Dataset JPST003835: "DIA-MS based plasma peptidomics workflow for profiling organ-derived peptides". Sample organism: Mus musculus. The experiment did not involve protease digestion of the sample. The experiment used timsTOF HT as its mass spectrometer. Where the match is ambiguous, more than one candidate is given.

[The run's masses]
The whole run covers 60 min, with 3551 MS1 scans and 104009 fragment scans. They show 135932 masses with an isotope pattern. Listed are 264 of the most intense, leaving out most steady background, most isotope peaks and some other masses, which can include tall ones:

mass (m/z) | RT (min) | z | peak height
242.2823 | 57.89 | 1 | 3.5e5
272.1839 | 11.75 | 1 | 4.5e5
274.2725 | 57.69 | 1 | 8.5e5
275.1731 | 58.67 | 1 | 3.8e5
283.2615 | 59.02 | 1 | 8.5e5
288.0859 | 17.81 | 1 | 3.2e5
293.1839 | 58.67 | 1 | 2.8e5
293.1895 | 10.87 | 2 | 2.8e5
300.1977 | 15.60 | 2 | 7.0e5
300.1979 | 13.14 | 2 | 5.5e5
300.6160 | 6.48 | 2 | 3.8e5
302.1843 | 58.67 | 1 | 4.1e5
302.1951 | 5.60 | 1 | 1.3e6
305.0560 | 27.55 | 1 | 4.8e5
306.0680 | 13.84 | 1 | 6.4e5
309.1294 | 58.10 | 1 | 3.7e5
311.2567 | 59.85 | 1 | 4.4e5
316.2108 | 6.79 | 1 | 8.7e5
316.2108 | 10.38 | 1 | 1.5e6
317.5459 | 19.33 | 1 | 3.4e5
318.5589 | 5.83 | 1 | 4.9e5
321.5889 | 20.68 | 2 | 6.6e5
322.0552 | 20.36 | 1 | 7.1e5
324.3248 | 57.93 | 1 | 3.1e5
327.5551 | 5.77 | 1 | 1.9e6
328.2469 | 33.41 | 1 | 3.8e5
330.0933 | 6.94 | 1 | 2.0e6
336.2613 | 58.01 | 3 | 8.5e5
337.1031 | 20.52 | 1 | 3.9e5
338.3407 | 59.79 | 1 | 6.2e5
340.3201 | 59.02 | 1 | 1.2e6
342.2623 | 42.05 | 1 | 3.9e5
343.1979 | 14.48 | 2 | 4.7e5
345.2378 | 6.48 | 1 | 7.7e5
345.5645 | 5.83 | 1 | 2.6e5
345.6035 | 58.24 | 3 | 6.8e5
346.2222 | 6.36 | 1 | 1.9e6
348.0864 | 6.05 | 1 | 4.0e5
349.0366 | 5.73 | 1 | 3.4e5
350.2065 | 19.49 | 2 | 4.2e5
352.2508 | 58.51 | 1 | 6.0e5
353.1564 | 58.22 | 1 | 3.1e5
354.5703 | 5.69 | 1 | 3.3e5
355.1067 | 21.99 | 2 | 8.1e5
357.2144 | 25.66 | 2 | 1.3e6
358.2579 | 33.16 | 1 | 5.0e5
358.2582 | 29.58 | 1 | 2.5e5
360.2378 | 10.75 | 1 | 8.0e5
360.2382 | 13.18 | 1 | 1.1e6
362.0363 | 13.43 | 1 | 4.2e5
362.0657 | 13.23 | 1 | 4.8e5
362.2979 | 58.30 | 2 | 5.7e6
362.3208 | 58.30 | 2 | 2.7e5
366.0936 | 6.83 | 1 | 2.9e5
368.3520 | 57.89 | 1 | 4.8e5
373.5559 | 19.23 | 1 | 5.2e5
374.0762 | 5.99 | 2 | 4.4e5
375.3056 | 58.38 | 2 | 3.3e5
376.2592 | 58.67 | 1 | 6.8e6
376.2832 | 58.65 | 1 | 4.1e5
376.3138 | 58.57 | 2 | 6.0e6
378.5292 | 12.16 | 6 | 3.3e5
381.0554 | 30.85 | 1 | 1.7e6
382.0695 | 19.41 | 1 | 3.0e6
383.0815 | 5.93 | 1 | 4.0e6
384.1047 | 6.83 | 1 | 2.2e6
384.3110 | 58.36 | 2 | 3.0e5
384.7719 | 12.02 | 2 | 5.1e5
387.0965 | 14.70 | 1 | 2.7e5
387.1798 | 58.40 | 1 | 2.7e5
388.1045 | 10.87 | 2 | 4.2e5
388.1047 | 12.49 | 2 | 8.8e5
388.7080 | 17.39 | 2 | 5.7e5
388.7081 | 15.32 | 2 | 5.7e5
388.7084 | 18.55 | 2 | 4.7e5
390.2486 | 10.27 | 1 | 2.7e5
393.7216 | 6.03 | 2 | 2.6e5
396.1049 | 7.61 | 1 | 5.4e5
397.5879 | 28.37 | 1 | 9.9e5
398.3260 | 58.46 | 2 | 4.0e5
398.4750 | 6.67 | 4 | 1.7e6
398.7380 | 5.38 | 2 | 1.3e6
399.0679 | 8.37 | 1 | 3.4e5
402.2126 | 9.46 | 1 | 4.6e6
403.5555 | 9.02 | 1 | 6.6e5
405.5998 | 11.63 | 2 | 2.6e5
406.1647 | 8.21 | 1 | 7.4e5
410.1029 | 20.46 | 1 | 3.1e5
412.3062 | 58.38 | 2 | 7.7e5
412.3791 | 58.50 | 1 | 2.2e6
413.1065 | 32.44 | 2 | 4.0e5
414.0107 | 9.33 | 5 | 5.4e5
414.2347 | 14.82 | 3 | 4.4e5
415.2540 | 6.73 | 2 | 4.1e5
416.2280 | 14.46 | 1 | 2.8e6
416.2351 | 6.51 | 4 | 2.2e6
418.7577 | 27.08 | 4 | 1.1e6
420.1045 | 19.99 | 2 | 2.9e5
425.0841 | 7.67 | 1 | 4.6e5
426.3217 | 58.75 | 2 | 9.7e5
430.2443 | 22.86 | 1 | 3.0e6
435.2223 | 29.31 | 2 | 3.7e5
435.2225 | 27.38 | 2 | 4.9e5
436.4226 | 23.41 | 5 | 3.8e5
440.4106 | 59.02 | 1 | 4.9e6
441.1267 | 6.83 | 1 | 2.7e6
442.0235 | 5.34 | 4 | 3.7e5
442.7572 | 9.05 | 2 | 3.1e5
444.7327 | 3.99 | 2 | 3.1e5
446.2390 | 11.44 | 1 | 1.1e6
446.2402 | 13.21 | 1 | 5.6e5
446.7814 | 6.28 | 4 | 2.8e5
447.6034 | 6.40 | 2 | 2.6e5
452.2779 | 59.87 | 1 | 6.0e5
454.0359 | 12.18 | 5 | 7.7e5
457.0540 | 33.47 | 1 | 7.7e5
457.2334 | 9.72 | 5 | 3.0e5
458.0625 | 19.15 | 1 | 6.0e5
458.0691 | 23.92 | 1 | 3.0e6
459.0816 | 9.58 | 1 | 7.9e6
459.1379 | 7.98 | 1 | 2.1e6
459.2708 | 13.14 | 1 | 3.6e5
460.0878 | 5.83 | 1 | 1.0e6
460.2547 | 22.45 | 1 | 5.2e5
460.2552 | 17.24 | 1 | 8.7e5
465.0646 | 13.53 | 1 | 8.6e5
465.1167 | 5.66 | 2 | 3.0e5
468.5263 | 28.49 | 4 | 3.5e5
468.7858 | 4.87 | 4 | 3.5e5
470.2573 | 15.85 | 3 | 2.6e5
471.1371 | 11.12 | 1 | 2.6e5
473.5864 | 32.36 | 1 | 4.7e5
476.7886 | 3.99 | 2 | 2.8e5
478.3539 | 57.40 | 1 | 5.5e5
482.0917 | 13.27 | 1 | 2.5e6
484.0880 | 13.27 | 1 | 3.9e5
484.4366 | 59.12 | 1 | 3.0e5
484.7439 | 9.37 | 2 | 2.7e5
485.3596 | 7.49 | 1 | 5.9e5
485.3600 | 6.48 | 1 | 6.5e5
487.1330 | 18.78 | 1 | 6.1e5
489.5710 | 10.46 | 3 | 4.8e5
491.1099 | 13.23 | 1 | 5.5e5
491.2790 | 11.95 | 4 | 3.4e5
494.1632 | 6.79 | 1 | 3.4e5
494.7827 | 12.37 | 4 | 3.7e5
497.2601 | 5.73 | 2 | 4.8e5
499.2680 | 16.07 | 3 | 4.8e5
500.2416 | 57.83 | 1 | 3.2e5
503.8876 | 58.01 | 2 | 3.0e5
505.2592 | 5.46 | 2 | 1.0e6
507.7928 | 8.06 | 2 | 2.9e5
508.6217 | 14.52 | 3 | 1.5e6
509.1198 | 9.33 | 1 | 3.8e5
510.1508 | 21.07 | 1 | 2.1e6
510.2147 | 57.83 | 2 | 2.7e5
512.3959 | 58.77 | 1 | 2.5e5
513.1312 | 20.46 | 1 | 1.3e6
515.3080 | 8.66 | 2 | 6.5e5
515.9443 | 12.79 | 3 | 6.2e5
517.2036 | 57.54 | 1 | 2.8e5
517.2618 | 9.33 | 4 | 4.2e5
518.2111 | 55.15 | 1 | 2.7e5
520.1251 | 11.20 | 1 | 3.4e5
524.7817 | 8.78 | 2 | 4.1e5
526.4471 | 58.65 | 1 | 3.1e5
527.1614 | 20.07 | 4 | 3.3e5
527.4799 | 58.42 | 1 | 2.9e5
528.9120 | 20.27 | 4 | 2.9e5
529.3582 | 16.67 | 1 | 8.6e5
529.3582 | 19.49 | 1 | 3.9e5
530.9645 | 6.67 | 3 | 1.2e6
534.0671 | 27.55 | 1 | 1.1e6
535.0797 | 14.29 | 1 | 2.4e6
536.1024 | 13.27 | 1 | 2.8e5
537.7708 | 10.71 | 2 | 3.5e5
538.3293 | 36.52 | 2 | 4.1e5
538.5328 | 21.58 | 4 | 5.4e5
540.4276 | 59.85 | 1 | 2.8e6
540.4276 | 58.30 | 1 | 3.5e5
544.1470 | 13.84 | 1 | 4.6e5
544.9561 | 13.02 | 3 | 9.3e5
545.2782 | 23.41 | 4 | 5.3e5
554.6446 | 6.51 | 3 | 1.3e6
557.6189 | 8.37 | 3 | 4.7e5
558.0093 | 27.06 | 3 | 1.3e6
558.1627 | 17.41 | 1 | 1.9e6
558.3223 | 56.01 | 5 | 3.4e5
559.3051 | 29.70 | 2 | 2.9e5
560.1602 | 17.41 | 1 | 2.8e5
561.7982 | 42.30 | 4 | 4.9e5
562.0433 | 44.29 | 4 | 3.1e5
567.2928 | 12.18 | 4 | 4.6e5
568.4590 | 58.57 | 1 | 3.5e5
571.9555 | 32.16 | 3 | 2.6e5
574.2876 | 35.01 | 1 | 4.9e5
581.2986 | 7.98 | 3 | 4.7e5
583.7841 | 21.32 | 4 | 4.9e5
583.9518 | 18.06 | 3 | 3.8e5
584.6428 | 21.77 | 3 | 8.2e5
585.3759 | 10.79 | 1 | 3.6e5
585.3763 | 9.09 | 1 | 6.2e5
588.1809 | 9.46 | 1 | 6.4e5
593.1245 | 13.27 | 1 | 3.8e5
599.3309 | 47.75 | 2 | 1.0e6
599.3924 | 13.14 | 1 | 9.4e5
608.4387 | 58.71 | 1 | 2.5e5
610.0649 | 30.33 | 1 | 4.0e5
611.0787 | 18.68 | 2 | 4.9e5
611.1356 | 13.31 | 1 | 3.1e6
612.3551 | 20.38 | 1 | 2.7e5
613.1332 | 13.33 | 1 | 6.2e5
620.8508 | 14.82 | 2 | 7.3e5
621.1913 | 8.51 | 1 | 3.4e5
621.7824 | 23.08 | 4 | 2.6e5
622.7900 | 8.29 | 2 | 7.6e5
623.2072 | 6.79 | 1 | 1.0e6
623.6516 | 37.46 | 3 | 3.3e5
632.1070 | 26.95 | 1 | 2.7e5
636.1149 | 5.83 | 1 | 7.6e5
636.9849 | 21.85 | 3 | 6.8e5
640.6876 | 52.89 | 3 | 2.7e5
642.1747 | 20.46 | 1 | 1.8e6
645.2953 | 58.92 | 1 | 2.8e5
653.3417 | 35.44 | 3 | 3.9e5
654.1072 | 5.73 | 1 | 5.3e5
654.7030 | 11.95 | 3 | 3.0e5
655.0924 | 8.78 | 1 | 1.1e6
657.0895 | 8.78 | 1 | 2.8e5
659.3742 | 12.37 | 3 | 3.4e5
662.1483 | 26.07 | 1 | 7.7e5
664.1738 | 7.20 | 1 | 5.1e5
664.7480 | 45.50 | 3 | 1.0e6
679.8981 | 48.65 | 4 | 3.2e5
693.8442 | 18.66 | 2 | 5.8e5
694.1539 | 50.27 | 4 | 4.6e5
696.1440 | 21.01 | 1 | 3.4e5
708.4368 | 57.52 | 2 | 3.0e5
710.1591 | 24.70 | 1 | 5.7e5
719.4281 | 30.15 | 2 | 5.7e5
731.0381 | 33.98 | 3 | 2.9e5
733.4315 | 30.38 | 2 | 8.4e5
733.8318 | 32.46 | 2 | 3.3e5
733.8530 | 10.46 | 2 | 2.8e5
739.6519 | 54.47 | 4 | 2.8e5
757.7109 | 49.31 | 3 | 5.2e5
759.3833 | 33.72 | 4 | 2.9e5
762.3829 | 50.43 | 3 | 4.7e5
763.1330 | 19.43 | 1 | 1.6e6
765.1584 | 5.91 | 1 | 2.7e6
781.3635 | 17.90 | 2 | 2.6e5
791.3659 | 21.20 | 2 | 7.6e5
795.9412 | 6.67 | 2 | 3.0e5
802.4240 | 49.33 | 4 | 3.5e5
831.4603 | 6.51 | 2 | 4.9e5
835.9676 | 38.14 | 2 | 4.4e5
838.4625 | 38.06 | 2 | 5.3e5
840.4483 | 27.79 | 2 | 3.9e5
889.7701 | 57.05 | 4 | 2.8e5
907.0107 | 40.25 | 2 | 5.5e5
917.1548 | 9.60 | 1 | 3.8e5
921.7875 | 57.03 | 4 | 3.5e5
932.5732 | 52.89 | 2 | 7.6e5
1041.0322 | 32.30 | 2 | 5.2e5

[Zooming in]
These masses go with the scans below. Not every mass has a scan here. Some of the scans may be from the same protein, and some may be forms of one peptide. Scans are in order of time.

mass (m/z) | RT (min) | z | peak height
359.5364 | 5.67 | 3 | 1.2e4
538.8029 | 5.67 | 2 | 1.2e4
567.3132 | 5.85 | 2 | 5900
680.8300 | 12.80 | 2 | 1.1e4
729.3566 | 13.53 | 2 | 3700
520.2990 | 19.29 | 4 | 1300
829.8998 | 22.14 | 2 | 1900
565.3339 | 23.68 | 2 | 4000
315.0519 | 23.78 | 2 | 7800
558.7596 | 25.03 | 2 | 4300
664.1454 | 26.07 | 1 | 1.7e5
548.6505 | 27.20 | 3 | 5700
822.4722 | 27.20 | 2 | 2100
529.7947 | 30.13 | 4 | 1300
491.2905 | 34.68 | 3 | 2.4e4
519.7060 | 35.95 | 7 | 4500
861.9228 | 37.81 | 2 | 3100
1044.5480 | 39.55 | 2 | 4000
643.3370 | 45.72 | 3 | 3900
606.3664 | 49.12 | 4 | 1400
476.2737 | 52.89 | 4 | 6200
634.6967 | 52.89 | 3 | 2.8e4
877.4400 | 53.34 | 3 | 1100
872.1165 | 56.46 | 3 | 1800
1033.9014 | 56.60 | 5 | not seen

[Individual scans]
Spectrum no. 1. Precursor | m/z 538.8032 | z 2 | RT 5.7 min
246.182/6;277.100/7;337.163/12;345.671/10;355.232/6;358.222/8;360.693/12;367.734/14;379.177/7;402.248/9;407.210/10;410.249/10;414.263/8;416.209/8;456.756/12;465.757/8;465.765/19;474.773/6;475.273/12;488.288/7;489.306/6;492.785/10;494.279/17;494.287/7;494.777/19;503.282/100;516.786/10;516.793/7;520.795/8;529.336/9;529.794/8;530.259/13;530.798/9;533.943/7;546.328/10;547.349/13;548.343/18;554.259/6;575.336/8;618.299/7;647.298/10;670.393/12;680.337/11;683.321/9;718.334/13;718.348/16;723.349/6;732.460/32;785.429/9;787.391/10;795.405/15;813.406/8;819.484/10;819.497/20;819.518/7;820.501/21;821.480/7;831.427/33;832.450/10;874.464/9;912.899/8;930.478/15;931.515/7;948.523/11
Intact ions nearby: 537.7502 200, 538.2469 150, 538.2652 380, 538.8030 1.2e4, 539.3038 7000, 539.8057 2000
Candidate sequences: {"AGESGKSTIVK": "99%"}
Source protein: Guanine nucleotide-binding protein G(o) subunit alpha (Gnao1, P18872) (or a close relative)
Labelled peaks:
246.18 → y2
358.22 → y7-NH3++
407.21 → b9-H2O++
410.25 → y8++
416.21 → b9++
465.76 → b10++
465.77 → y9-H2O++
474.77 → y9++
494.28 → y10-H2O++
494.78 → y10-NH3++
503.28 → y10++
529.34 → y5-H2O
529.79 → precursor-H2O++
530.26 → b6
547.35 → y5
718.33 → b8
732.46 → y7
813.41 → b9-H2O
819.50 → y8
831.43 → b9
930.48 → b10
931.52 → y9-NH3
948.52 → y9

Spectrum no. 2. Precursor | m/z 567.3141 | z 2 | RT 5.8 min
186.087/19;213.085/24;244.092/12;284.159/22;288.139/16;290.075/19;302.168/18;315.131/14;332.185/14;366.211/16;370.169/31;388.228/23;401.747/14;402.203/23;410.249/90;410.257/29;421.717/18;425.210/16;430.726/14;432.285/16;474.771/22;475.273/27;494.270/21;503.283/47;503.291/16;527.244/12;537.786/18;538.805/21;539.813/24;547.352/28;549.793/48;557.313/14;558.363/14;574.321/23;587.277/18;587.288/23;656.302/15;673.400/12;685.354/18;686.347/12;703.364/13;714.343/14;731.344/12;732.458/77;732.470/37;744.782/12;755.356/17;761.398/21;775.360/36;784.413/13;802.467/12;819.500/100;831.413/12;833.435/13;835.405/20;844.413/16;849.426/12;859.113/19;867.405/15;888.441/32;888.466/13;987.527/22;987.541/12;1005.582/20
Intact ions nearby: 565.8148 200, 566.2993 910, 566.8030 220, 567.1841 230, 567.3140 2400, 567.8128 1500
Relative to scan 1, the neutral mass is about 57.02 Da heavier. Recurring here: scan 1's y5, y7, y8, y8++, y9++ and y10++. Shifted by that mass: that scan's b6 to 587.28 (b7 here), b8 to 775.36 (b9 here), b9 to 888.44 (b10 here).
Candidate sequences: {"GAGESGKSTIVK": "99%"}
Source protein: Guanine nucleotide-binding protein G(o) subunit alpha (Gnao1, P18872) (or a close relative)
Labelled peaks:
186.09 → b3
315.13 → b4
410.25 → y8++
474.77 → y9++
494.27 → y10-H2O++
503.28 → y10++
538.81 → y11++
547.35 → y5
587.28 → b7
656.30 → b8-H2O
732.46 → y7
775.36 → b9
802.47 → y8-NH3
819.50 → y8
888.44 → b10
987.53 → b11
987.54 → y10-H2O

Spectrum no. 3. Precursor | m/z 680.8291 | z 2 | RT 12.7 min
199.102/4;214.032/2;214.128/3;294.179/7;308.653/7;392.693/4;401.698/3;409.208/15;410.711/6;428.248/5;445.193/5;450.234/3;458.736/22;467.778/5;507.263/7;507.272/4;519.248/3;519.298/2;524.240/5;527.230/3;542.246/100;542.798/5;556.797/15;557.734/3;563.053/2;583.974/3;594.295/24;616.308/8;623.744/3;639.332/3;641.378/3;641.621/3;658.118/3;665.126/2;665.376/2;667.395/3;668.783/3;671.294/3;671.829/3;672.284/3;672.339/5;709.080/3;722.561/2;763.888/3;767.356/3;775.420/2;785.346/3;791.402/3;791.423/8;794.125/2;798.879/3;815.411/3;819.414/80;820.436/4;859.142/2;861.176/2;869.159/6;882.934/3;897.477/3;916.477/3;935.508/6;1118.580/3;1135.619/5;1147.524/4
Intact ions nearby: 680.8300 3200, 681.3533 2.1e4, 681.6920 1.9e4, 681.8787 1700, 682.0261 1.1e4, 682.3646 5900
Candidate sequences: {"GRPGPEPQPPVDD": "99%"}
Source protein: Mitochondrial proton/calcium exchanger protein (Letm1, Q9Z2I0)
Labelled peaks:
214.13 → b2
294.18 → PPV internal
401.70 → b8-NH3++
409.21 → PPVD internal
445.19 → y4
458.74 → b9++
507.26 → b10++
524.24 → y5-H2O
542.25 → y5
556.80 → b11++
594.30 → b6
671.83 → precursor-H2O++
767.36 → y7
819.41 → b8
916.48 → b9
1147.52 → y11

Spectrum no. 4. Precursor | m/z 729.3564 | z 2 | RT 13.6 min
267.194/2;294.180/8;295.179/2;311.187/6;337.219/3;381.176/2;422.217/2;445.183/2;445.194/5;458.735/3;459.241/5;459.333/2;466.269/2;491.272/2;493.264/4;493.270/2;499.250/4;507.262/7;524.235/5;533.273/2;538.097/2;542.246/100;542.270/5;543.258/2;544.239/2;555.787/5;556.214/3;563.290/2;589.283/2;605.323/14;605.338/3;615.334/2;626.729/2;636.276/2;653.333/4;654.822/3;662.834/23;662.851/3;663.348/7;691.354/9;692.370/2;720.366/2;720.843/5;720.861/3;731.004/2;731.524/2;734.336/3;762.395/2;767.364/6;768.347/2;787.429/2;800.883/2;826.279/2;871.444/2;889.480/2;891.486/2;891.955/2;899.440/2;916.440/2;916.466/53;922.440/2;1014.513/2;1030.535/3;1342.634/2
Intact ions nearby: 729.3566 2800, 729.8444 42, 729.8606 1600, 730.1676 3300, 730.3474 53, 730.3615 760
Against scan 3, this peptide measures about 97.05 Da heavier. Shared peaks include scan 3's y4, y5 and y7. Moved by the same mass, divided by the ion's charge: that scan's b2 to 311.19 (b3 here), b6 to 691.35 (b7 here), b8 to 916.47 (b9 here), b9++ to 507.26 (b10++ here), b10++ to 555.79 (b11++ here).
Candidate sequences: {"PGRPGPEPQPPVDD": "99%"}
Source protein: Mitochondrial proton/calcium exchanger protein (Letm1, Q9Z2I0)
Labelled peaks:
294.18 → PPV internal
311.19 → b3
381.18 → PGPE internal
445.19 → y4
458.74 → b9++
507.26 → b10++
524.24 → y5-H2O
542.25 → y5
555.79 → b11++
605.32 → b12++
662.83 → b13++
691.35 → b7
720.84 → precursor-NH3++
767.36 → y7
899.44 → b9-NH3
916.47 → b9
1342.63 → y13-H2O

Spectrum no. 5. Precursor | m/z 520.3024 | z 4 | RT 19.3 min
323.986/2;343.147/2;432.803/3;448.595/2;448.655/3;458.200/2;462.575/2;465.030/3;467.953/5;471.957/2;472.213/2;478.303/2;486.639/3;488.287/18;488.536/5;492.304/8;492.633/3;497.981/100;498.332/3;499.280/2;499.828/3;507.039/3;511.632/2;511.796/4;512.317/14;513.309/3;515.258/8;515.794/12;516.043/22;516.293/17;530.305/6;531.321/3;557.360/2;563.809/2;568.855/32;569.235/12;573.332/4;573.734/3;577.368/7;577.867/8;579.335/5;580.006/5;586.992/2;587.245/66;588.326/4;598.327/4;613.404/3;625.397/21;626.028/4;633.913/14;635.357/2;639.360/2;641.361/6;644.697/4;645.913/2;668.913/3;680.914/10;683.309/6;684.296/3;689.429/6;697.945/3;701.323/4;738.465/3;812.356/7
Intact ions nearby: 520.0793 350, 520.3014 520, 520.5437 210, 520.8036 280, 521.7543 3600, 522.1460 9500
Candidate sequences: {"EGREDPQLLVRVRGGQLR": "90%"}
Source protein: Acetylcholinesterase (Ache, P21836)
Labelled peaks:
458.20 → GRED internal
472.21 → b4
497.98 → y13+++
512.32 → y9-NH3++
515.79 → precursor-H2O++++
516.04 → precursor-NH3++++
516.29 → precursor-NH3++++ iso1
530.31 → y5
568.86 → y10-NH3++
569.24 → b5-H2O
577.37 → y10++
577.87 → y10++ iso1
579.34 → y15+++
587.25 → b5
625.40 → y11-NH3++
633.91 → y11++
635.36 → b17+++
684.30 → b6
689.43 → y12-NH3++
697.95 → y12++
812.36 → b7

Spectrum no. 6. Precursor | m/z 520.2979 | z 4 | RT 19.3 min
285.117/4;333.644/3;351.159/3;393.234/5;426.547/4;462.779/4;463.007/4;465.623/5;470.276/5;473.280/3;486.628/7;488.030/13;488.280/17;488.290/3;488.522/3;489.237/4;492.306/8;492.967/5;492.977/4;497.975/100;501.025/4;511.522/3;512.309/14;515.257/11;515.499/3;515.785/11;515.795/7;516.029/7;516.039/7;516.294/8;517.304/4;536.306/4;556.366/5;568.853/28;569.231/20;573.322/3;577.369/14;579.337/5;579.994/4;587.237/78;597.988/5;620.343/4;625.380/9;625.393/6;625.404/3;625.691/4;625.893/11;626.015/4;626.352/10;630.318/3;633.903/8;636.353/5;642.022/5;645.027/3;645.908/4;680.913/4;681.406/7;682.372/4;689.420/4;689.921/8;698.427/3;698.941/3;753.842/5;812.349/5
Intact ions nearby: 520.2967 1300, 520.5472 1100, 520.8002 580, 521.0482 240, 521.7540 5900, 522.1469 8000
The same precursor as scan 5 and at about the same time. The peaks in common include scan 5's b5, b7, y10++, y11++, y13+++ and y15+++.
Candidate sequences: {"EGREDPQLLVRVRGGQLR": "90%"}
Source protein: Acetylcholinesterase (Ache, P21836)
Labelled peaks:
285.12 → b5-H2O++
333.64 → b6-H2O++
393.23 → y7++
462.78 → y8-NH3++
465.62 → y12+++
473.28 → y4
488.03 → y17++++
488.28 → y17++++ iso1
497.98 → y13+++
512.31 → y9-NH3++
515.80 → precursor-H2O++++
516.04 → precursor-NH3++++
516.29 → precursor-NH3++++ iso1
536.31 → y14+++
568.85 → y10-NH3++
569.23 → b5-H2O
577.37 → y10++
579.34 → y15+++
587.24 → b5
625.39 → y11-NH3++
633.90 → y11++
689.42 → y12-NH3++
812.35 → b7

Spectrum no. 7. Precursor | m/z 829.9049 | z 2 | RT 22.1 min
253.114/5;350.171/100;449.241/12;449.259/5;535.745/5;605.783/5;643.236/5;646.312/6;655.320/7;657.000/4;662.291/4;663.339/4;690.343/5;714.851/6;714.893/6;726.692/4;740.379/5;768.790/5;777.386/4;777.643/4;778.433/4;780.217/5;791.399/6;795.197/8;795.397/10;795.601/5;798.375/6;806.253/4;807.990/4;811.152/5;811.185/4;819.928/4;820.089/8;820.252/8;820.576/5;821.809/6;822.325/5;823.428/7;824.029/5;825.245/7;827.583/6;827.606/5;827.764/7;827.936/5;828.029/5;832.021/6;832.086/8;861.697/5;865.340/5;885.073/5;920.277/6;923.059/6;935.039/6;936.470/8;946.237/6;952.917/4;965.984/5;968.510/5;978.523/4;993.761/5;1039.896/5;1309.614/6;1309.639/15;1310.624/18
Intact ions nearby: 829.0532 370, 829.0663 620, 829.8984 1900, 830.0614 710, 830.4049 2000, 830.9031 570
Candidate sequences: {"ETLDTSSKGYQVPAY": "90%"}
Source protein: Synaptogyrin-3 (Syngr3, Q8R191)
Labelled peaks:
253.11 → y2
350.17 → y3
449.24 → y4
605.78 → b11++
646.31 → b12-H2O++
655.32 → b12++
714.85 → y13++
1309.64 → b12

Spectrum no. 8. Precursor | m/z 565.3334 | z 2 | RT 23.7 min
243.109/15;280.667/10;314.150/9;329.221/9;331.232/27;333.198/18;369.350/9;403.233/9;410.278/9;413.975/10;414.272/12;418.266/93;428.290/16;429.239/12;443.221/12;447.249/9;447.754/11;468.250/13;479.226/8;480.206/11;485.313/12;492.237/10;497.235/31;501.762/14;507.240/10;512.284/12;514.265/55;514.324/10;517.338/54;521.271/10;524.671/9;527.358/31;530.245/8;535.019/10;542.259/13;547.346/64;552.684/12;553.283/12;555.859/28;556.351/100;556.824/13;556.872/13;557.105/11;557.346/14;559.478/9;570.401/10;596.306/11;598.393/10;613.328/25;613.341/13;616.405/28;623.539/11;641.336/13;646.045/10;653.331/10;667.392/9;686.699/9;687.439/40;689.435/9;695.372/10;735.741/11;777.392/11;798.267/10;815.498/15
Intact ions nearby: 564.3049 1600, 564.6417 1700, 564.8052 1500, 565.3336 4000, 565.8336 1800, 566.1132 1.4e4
Candidate sequences: {"SLNQAVVSKLA": "99%"}
Source protein: COP9 signalosome complex subunit 2 (Cops2, P61202)
Labelled peaks:
329.22 → SKL internal
331.23 → y3
414.27 → VVSK internal
418.27 → y4
443.22 → b4
497.24 → b5-NH3
514.27 → b5
517.34 → y5
556.82 → precursor-NH3++
596.31 → b6-NH3
598.39 → y6-H2O
613.33 → b6
616.41 → y6
687.44 → y7
695.37 → b7-NH3
815.50 → y8

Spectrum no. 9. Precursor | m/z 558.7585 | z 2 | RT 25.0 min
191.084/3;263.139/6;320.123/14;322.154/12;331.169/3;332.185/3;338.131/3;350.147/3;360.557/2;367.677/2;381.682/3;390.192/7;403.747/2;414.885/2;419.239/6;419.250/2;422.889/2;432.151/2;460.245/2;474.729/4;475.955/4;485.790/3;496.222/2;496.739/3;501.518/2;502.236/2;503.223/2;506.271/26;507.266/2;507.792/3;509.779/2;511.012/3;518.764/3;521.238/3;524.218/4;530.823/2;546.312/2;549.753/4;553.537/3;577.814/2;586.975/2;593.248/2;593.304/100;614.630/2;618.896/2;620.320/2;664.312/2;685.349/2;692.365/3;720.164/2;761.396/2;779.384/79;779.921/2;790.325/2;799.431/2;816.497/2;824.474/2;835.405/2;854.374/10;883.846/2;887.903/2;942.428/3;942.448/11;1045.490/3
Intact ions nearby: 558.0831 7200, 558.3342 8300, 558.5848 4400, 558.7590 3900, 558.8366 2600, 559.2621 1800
Candidate sequences: {"SSYWSSRPF": "99%"}
Source protein: Protein rogdi homolog (Rogdi, Q3TDK6)
Labelled peaks:
263.14 → y2
320.12 → b3-H2O
322.15 → YW-CO internal
331.17 → SSR internal
338.13 → b3
350.15 → YW internal
381.68 → y6-NH3++
390.19 → y6++
419.24 → y3
496.22 → a4
506.27 → y4
524.22 → b4
549.75 → precursor-H2O++
593.30 → y5
779.38 → y6
854.37 → b7
942.45 → y7

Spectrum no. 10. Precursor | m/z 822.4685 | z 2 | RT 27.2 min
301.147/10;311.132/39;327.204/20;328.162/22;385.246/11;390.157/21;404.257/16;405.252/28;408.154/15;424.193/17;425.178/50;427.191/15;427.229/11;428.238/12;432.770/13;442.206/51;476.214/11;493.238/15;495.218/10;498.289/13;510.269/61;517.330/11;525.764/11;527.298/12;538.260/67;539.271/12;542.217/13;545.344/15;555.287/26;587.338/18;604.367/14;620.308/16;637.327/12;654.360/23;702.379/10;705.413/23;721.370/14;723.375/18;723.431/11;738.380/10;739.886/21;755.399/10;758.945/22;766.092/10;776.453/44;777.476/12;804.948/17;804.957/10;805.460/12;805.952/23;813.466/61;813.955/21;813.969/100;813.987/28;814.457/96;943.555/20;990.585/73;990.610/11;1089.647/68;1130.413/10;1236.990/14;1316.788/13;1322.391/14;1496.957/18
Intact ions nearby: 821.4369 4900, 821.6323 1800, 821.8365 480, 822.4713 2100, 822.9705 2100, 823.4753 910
Candidate sequences: {"QAQNIVTLATSIKEK": "99%"}
Source protein: Citramalyl-CoA lyase, mitochondrial (Clybl, Q8R4N0)
Labelled peaks:
311.13 → b3-NH3
327.20 → NIV internal
328.16 → b3
385.25 → VTLA internal
404.26 → y3
424.19 → b4-H2O
425.18 → b4-NH3
427.23 → AQNI internal
442.21 → b4
517.33 → y4
527.30 → a5
538.26 → b5-NH3
555.29 → b5
587.34 → y5-NH3
604.37 → y5
637.33 → b6-NH3
654.36 → b6
705.41 → y6
738.38 → b7-NH3
755.40 → b7
776.45 → y7
813.47 → precursor-H2O++
813.96 → precursor-NH3++
813.97 → precursor-H2O++ iso1
990.59 → y9
1089.65 → y10
1316.79 → y12

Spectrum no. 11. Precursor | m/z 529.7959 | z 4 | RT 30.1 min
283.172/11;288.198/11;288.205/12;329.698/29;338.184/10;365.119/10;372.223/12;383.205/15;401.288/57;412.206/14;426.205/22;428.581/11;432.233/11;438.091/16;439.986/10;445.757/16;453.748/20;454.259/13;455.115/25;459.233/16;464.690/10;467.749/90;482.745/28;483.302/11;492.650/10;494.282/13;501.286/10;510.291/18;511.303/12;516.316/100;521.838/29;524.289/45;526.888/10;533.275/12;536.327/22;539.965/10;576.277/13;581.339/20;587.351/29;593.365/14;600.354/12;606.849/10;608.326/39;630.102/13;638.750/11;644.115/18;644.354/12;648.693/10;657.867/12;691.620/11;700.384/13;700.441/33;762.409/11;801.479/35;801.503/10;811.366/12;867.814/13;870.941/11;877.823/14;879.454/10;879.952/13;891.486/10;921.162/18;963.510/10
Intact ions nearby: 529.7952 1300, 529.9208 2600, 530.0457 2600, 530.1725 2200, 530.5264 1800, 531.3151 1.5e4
Candidate sequences: {"RISPGNQYIVSVSADGAILR": "30%"}
Source protein: Cilia- and flagella-associated protein 52 (Cfap52, Q5F201), if the peptide is right
Labelled peaks:
288.21 → y2
401.29 → y3
494.28 → b5-NH3
511.30 → b5
608.33 → b11++
657.87 → b12++

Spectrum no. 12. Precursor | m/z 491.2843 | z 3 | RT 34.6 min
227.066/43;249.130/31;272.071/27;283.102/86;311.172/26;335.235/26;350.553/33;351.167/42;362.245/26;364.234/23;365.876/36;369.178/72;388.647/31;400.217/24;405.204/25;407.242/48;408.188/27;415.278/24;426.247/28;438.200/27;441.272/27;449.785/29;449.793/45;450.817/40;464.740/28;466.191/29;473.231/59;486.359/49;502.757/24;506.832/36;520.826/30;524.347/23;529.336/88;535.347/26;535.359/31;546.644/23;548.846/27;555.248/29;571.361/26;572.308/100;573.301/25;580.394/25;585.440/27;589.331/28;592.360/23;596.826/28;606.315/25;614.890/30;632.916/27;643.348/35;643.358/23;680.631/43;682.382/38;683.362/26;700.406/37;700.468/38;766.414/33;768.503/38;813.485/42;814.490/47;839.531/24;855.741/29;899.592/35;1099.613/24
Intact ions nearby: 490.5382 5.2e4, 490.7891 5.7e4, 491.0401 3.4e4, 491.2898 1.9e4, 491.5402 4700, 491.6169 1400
Candidate sequences: {"EDGISAAKDVKLLL": "90%"}
Source protein: Guanine nucleotide-binding protein G(o) subunit alpha (Gnao1, P18872)
Labelled peaks:
227.07 → b2-H2O
486.36 → y4
520.83 → y10-NH3++
529.34 → y10++
555.25 → b6-H2O
585.44 → y5
700.47 → y6
899.59 → y8

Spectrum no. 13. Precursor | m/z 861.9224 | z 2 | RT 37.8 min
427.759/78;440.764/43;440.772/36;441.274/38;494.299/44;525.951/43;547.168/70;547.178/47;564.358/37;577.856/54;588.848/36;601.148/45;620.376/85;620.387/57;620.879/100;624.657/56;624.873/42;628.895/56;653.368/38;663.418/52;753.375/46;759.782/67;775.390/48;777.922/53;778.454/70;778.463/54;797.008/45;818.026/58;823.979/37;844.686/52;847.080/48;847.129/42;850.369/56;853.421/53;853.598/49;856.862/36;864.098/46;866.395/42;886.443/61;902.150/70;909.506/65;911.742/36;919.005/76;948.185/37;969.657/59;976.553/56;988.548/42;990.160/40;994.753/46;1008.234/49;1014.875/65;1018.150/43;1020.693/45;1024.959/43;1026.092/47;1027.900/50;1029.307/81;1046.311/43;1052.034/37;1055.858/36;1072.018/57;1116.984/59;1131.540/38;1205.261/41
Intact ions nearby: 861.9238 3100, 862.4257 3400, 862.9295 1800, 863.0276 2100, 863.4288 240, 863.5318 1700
Candidate sequences: {"[+42.0106]-MEDEAVLDRGASFLK": "90%"}
Source protein: Electrogenic sodium bicarbonate cotransporter 1 (Slc4a4, O88343)
Labelled peaks:
494.30 → y4
547.17 → b4
588.85 → y11++
653.37 → y12++
775.39 → y14++
778.45 → y7
853.42 → precursor-NH3++
988.55 → y9-H2O

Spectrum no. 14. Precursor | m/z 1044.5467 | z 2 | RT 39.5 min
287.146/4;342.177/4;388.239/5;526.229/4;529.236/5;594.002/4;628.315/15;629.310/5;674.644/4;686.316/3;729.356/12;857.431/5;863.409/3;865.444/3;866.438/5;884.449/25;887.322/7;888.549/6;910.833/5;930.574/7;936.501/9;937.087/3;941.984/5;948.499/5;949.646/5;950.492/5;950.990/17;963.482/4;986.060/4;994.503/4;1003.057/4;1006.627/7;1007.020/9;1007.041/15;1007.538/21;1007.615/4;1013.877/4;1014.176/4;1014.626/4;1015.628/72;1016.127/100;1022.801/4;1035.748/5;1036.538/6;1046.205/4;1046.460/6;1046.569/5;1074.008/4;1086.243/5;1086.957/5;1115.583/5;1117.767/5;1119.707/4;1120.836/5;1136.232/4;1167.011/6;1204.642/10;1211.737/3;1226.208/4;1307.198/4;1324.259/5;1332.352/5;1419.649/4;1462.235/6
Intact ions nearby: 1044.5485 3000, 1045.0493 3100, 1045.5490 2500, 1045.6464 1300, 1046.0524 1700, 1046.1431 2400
Candidate sequences: {"[+42.0106]-MLQNVTPHKLPGEGNAGLLG": "90%"}
Source protein: Bromodomain-containing protein 2 (Brd2, Q7JJ13)
Labelled peaks:
287.15 → b2
529.24 → b4
628.32 → b5
729.36 → b6
865.44 → b16++
866.44 → y10-H2O
884.45 → y10
941.98 → b18-NH3++
950.49 → b18++
963.48 → b8
1007.04 → b19++
1007.54 → b19++ iso1
1204.64 → b10

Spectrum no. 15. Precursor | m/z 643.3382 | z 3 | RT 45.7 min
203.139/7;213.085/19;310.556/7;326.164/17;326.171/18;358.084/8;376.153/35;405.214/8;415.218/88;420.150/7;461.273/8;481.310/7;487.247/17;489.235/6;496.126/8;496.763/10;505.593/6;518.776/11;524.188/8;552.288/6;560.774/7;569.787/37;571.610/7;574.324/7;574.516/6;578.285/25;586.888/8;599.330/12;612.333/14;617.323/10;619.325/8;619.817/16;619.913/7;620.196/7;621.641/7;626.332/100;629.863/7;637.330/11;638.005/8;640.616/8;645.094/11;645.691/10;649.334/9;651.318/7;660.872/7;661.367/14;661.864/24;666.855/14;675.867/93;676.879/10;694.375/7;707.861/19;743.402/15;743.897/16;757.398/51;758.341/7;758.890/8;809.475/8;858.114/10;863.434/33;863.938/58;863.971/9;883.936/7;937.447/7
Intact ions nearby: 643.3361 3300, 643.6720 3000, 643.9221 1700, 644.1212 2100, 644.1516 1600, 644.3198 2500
Candidate sequences: {"HGKYITFSGFLVYPDLA": "90%"}
Source protein: Complement C1q tumor necrosis factor-related protein 4 (C1qtnf4, Q8R066)
Labelled peaks:
203.14 → y2
213.09 → PD internal
326.17 → PDL internal
376.15 → YPD internal
405.21 → SGFL internal
415.22 → y4
487.25 → b9-H2O++
489.24 → YPDL internal
569.79 → b10++
578.29 → y5
599.33 → b5
617.32 → b11-H2O++
626.33 → b11++
637.33 → precursor-H2O+++
666.86 → b12-H2O++
675.87 → b12++
757.40 → b13++
863.43 → b15++
863.94 → b15++ iso1

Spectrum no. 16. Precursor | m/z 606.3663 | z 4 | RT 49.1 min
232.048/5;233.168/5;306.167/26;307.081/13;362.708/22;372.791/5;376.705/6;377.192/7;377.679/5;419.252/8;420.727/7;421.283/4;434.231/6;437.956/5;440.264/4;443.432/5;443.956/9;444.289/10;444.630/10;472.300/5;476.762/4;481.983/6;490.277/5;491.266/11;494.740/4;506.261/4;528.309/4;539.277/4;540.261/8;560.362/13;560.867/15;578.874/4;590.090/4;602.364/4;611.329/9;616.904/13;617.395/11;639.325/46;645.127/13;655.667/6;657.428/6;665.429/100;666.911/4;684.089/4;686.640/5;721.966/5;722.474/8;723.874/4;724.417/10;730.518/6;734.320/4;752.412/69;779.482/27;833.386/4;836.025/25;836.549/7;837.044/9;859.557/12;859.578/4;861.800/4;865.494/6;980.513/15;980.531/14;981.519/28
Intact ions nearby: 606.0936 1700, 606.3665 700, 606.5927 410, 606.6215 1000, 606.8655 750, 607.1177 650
Candidate sequences: {"GYRYVILDIPLLFETKKLLK": "99%"}
Source protein: Dephospho-CoA kinase domain-containing protein (Dcakd, Q8BHC4)
Labelled peaks:
376.71 → b6++
377.19 → b3
421.28 → y7-H2O++
443.96 → y11+++
444.29 → y11+++ iso1
506.26 → FETK internal
540.26 → b4
560.36 → y9++
560.87 → y9++ iso1
611.33 → a5
616.90 → y10++
639.33 → b5
665.43 → y11++
721.97 → y12++
724.42 → a6
730.52 → y6
752.41 → b6
779.48 → y13++
836.03 → y14++
859.56 → y7
865.49 → b7
980.51 → b8

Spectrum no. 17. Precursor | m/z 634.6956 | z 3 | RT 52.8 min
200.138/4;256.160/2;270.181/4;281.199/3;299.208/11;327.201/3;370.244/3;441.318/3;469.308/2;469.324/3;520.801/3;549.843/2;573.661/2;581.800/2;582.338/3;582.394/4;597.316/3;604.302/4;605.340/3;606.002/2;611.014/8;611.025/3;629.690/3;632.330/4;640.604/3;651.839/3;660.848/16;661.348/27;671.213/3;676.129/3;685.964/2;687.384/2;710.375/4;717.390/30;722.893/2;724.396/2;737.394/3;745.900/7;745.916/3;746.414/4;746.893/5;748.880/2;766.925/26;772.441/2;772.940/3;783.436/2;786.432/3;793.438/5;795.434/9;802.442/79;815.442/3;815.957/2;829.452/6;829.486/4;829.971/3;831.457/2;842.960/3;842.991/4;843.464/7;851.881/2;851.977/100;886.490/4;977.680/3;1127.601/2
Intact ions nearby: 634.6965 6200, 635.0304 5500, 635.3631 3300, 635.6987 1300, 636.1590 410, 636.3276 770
Candidate sequences: {"AKGLLVWNRTQGFWLI": "90%"}
Source protein: Deoxyribonuclease-2-beta (Dnase2b, Q9QY48)
Labelled peaks:
200.14 → b2
299.21 → KGL internal
370.24 → b4
582.39 → b6
611.01 → y15+++
651.84 → y10-H2O++
660.85 → y10++
710.38 → y11++
766.93 → y12++
829.45 → b14++
842.96 → y14-H2O++
843.46 → y14-NH3++
851.98 → y14++

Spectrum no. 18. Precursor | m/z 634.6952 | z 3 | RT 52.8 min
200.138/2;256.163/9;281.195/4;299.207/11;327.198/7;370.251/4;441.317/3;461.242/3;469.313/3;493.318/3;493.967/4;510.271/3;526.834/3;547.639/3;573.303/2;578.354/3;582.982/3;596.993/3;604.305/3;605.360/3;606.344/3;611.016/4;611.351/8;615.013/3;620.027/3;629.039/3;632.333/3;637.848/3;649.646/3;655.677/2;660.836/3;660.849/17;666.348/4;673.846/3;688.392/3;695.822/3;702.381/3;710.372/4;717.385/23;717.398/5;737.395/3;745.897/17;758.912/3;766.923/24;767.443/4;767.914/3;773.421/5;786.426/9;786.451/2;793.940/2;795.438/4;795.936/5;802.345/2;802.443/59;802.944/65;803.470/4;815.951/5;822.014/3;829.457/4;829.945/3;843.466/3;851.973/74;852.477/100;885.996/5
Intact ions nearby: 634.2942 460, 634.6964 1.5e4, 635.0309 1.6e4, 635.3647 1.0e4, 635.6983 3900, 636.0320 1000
Candidate sequences: {"KGLLINFIHHNWPSLL": "55%"}
Labelled peaks:
281.20 → b3-H2O
299.21 → b3
578.35 → b10-H2O++
632.33 → y10++
737.40 → b12++
745.90 → y12++
793.94 → y13-NH3++
802.44 → y13++
802.94 → y13++ iso1
829.46 → b14++
886.00 → b15++

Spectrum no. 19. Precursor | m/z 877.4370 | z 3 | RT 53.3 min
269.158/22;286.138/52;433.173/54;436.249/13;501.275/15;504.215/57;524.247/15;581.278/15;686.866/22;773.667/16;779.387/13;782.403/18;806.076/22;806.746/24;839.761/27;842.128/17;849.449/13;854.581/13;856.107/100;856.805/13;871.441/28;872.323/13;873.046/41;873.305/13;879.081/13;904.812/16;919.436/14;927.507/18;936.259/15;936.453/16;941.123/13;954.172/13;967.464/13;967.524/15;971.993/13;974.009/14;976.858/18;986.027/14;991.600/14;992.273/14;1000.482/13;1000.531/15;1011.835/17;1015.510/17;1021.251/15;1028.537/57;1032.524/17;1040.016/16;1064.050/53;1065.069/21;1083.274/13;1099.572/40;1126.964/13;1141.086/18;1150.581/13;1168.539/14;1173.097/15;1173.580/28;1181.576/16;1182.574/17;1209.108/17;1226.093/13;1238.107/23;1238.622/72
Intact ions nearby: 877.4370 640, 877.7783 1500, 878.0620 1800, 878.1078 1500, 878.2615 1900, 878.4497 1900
Candidate sequences: {"[+42.0106]-ATAM[+15.9949]AASAAERAVLEEEFRWLLH": "90%"}
Source protein: Protein rogdi homolog (Rogdi, Q3TDK6)
Labelled peaks:
269.16 → y2
286.14 → b3
433.17 → b4
436.25 → y6++
504.22 → b5
806.08 → y21+++
849.45 → y13++
856.11 → precursor-CH4SO+++
871.44 → precursor-H2O+++
1000.53 → y7
1028.54 → y17++
1064.05 → y18++
1099.57 → y19++
1141.09 → y20-CH4SO++
1173.10 → y20++
1181.58 → b21++
1238.11 → b22++

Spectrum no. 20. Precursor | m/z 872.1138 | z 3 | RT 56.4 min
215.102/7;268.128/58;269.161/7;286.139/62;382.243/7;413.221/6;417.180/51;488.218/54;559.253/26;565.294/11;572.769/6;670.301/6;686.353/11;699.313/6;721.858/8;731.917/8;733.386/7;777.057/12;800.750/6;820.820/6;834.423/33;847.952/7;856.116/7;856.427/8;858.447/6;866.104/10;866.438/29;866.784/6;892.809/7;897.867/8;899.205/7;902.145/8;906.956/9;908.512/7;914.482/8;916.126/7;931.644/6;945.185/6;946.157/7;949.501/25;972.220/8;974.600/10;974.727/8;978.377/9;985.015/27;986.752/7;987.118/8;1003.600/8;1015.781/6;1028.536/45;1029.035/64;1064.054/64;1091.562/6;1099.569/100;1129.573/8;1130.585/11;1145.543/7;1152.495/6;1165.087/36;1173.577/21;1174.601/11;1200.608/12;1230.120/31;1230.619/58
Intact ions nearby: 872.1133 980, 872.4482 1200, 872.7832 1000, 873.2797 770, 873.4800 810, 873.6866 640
Against scan 19, the neutral mass is about 15.97 Da lighter. The peaks in common include scan 19's b3, y2, y17++, y18++ and y19++. Shifted by that mass, divided by the ion's charge: scan 19's b21++ to 1173.58, b22++ to 1230.12, y20++ to 1165.09.
Candidate sequences: {"[+42.0106]-ATAMAASAAERAVLEEEFRWLLH": "99%"}
Source protein: Protein rogdi homolog (Rogdi, Q3TDK6)
Labelled peaks:
215.10 → b2
268.13 → b3-H2O
269.16 → y2
286.14 → b3
382.24 → y3
417.18 → b4
488.22 → b5
559.25 → b6
565.29 → y8++
572.77 → b12++
686.35 → y10++
699.31 → b8-H2O
777.06 → y20+++
834.42 → y22+++
866.10 → precursor-H2O+++
866.44 → precursor-NH3+++
949.50 → y15++
985.02 → y16++
1028.54 → y17++
1029.04 → y17++ iso1
1064.05 → y18++
1099.57 → y19++
1129.57 → y8
1130.59 → y8 iso1
1165.09 → y20++
1173.58 → b21++
1200.61 → y21++
1230.12 → b22++
1230.62 → b22++ iso1

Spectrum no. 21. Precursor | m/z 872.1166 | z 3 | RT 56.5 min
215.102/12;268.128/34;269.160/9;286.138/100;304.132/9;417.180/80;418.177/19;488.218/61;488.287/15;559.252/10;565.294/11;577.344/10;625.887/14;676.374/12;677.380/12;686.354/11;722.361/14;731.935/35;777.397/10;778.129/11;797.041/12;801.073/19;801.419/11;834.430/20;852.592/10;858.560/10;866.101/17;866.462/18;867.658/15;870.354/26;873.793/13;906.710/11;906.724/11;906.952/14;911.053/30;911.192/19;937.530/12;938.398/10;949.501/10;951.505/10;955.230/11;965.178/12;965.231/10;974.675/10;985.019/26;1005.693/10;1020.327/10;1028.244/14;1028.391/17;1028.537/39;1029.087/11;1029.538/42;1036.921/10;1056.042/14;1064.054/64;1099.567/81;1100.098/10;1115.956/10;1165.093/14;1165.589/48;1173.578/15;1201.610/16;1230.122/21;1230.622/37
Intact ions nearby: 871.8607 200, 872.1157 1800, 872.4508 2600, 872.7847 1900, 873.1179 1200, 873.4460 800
The same precursor as scan 20 and at about the same time. Recurring here: scan 20's y10++, y15++, y16++, y17++, y18++, y19++, y20++ and y22+++.
Candidate sequences: {"[+42.0106]-ATAMAASAAERAVLEEEFRWLLH": "90%"}
Source protein: Protein rogdi homolog (Rogdi, Q3TDK6)
Labelled peaks:
215.10 → b2
268.13 → b3-H2O
269.16 → y2
286.14 → b3
304.13 → TAM internal
417.18 → b4
488.22 → b5
559.25 → b6
565.29 → y8++
686.35 → y10++
834.43 → y22+++
866.10 → precursor-H2O+++
949.50 → y15++
985.02 → y16++
1028.54 → y17++
1064.05 → y18++
1099.57 → y19++
1165.09 → y20++
1173.58 → b21++
1230.12 → b22++
1230.62 → b22++ iso1

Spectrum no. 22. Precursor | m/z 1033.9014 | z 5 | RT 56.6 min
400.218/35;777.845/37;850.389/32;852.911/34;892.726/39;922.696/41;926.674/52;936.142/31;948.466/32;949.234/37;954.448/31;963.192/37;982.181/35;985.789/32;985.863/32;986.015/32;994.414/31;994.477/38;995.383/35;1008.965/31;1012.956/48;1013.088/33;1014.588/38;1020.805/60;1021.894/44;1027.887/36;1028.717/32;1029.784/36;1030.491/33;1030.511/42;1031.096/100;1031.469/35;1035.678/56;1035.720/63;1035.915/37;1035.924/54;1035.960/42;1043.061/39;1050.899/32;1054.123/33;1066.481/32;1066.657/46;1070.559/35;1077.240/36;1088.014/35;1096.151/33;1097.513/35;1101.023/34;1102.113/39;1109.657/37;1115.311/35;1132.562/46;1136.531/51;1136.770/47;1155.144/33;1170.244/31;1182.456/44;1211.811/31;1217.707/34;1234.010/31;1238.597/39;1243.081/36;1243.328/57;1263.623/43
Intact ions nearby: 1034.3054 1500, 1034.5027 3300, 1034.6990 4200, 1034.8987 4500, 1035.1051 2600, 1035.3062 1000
Candidate sequences: not identified

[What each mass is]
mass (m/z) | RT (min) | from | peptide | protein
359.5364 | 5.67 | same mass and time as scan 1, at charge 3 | AGESGKSTIVK | Gnao1 (or a close relative)
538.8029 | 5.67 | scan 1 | AGESGKSTIVK | Gnao1 (or a close relative)
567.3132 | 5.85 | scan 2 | GAGESGKSTIVK | Gnao1 (or a close relative)
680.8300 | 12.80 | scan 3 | GRPGPEPQPPVDD | Letm1
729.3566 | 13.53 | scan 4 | PGRPGPEPQPPVDD | Letm1
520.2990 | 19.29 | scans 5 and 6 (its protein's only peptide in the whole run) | EGREDPQLLVRVRGGQLR | Ache (rests on one peptide)
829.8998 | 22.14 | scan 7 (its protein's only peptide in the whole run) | ETLDTSSKGYQVPAY | Syngr3 (rests on one peptide)
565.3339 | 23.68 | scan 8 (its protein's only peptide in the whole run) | SLNQAVVSKLA | Cops2 (rests on one peptide)
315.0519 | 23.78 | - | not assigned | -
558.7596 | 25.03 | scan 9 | SSYWSSRPF | Rogdi
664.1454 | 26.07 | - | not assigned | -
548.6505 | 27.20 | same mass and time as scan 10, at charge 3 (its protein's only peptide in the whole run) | QAQNIVTLATSIKEK | Clybl (rests on one peptide)
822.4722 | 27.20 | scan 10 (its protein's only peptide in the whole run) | QAQNIVTLATSIKEK | Clybl (rests on one peptide)
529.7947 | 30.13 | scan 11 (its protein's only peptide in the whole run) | RISPGNQYIVSVSADGAILR (only a guess) | Cfap52, if the peptide is right (rests on one peptide)
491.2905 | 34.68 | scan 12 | EDGISAAKDVKLLL | Gnao1
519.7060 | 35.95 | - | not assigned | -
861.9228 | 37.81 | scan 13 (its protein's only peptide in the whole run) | [+42.0106]-MEDEAVLDRGASFLK | Slc4a4 (rests on one peptide)
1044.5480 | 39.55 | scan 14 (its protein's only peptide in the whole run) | [+42.0106]-MLQNVTPHKLPGEGNAGLLG | Brd2 (rests on one peptide)
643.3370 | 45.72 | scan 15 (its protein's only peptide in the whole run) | HGKYITFSGFLVYPDLA | C1qtnf4 (rests on one peptide)
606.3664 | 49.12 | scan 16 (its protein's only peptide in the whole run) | GYRYVILDIPLLFETKKLLK | Dcakd (rests on one peptide)
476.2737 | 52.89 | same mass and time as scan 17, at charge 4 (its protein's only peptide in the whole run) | AKGLLVWNRTQGFWLI | Dnase2b (rests on one peptide)
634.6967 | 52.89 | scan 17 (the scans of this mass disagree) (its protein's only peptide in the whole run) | AKGLLVWNRTQGFWLI | Dnase2b (rests on one peptide)
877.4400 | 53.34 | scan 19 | [+42.0106]-ATAM[+15.9949]AASAAERAVLEEEFRWLLH | Rogdi
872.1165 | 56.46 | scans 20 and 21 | [+42.0106]-ATAMAASAAERAVLEEEFRWLLH | Rogdi
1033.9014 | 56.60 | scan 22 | not assigned | -

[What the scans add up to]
- Scans 1, 2 and 12: 3 peptides of Guanine nucleotide-binding protein G(o) subunit alpha (Gnao1, P18872). These scans cover residues 25-38 and 40-51 of its 354 residues. 2 of the peptides could also come from a close relative.
- Scans 3 and 4: 2 peptides of Mitochondrial proton/calcium exchanger protein (Letm1, Q9Z2I0). These scans cover residues 503-516 of its 738 residues.
- Scans 9, 19, 20 and 21: 2 peptides of Protein rogdi homolog (Rogdi, Q3TDK6). These scans cover residues 2-24 and 279-287 of its 287 residues.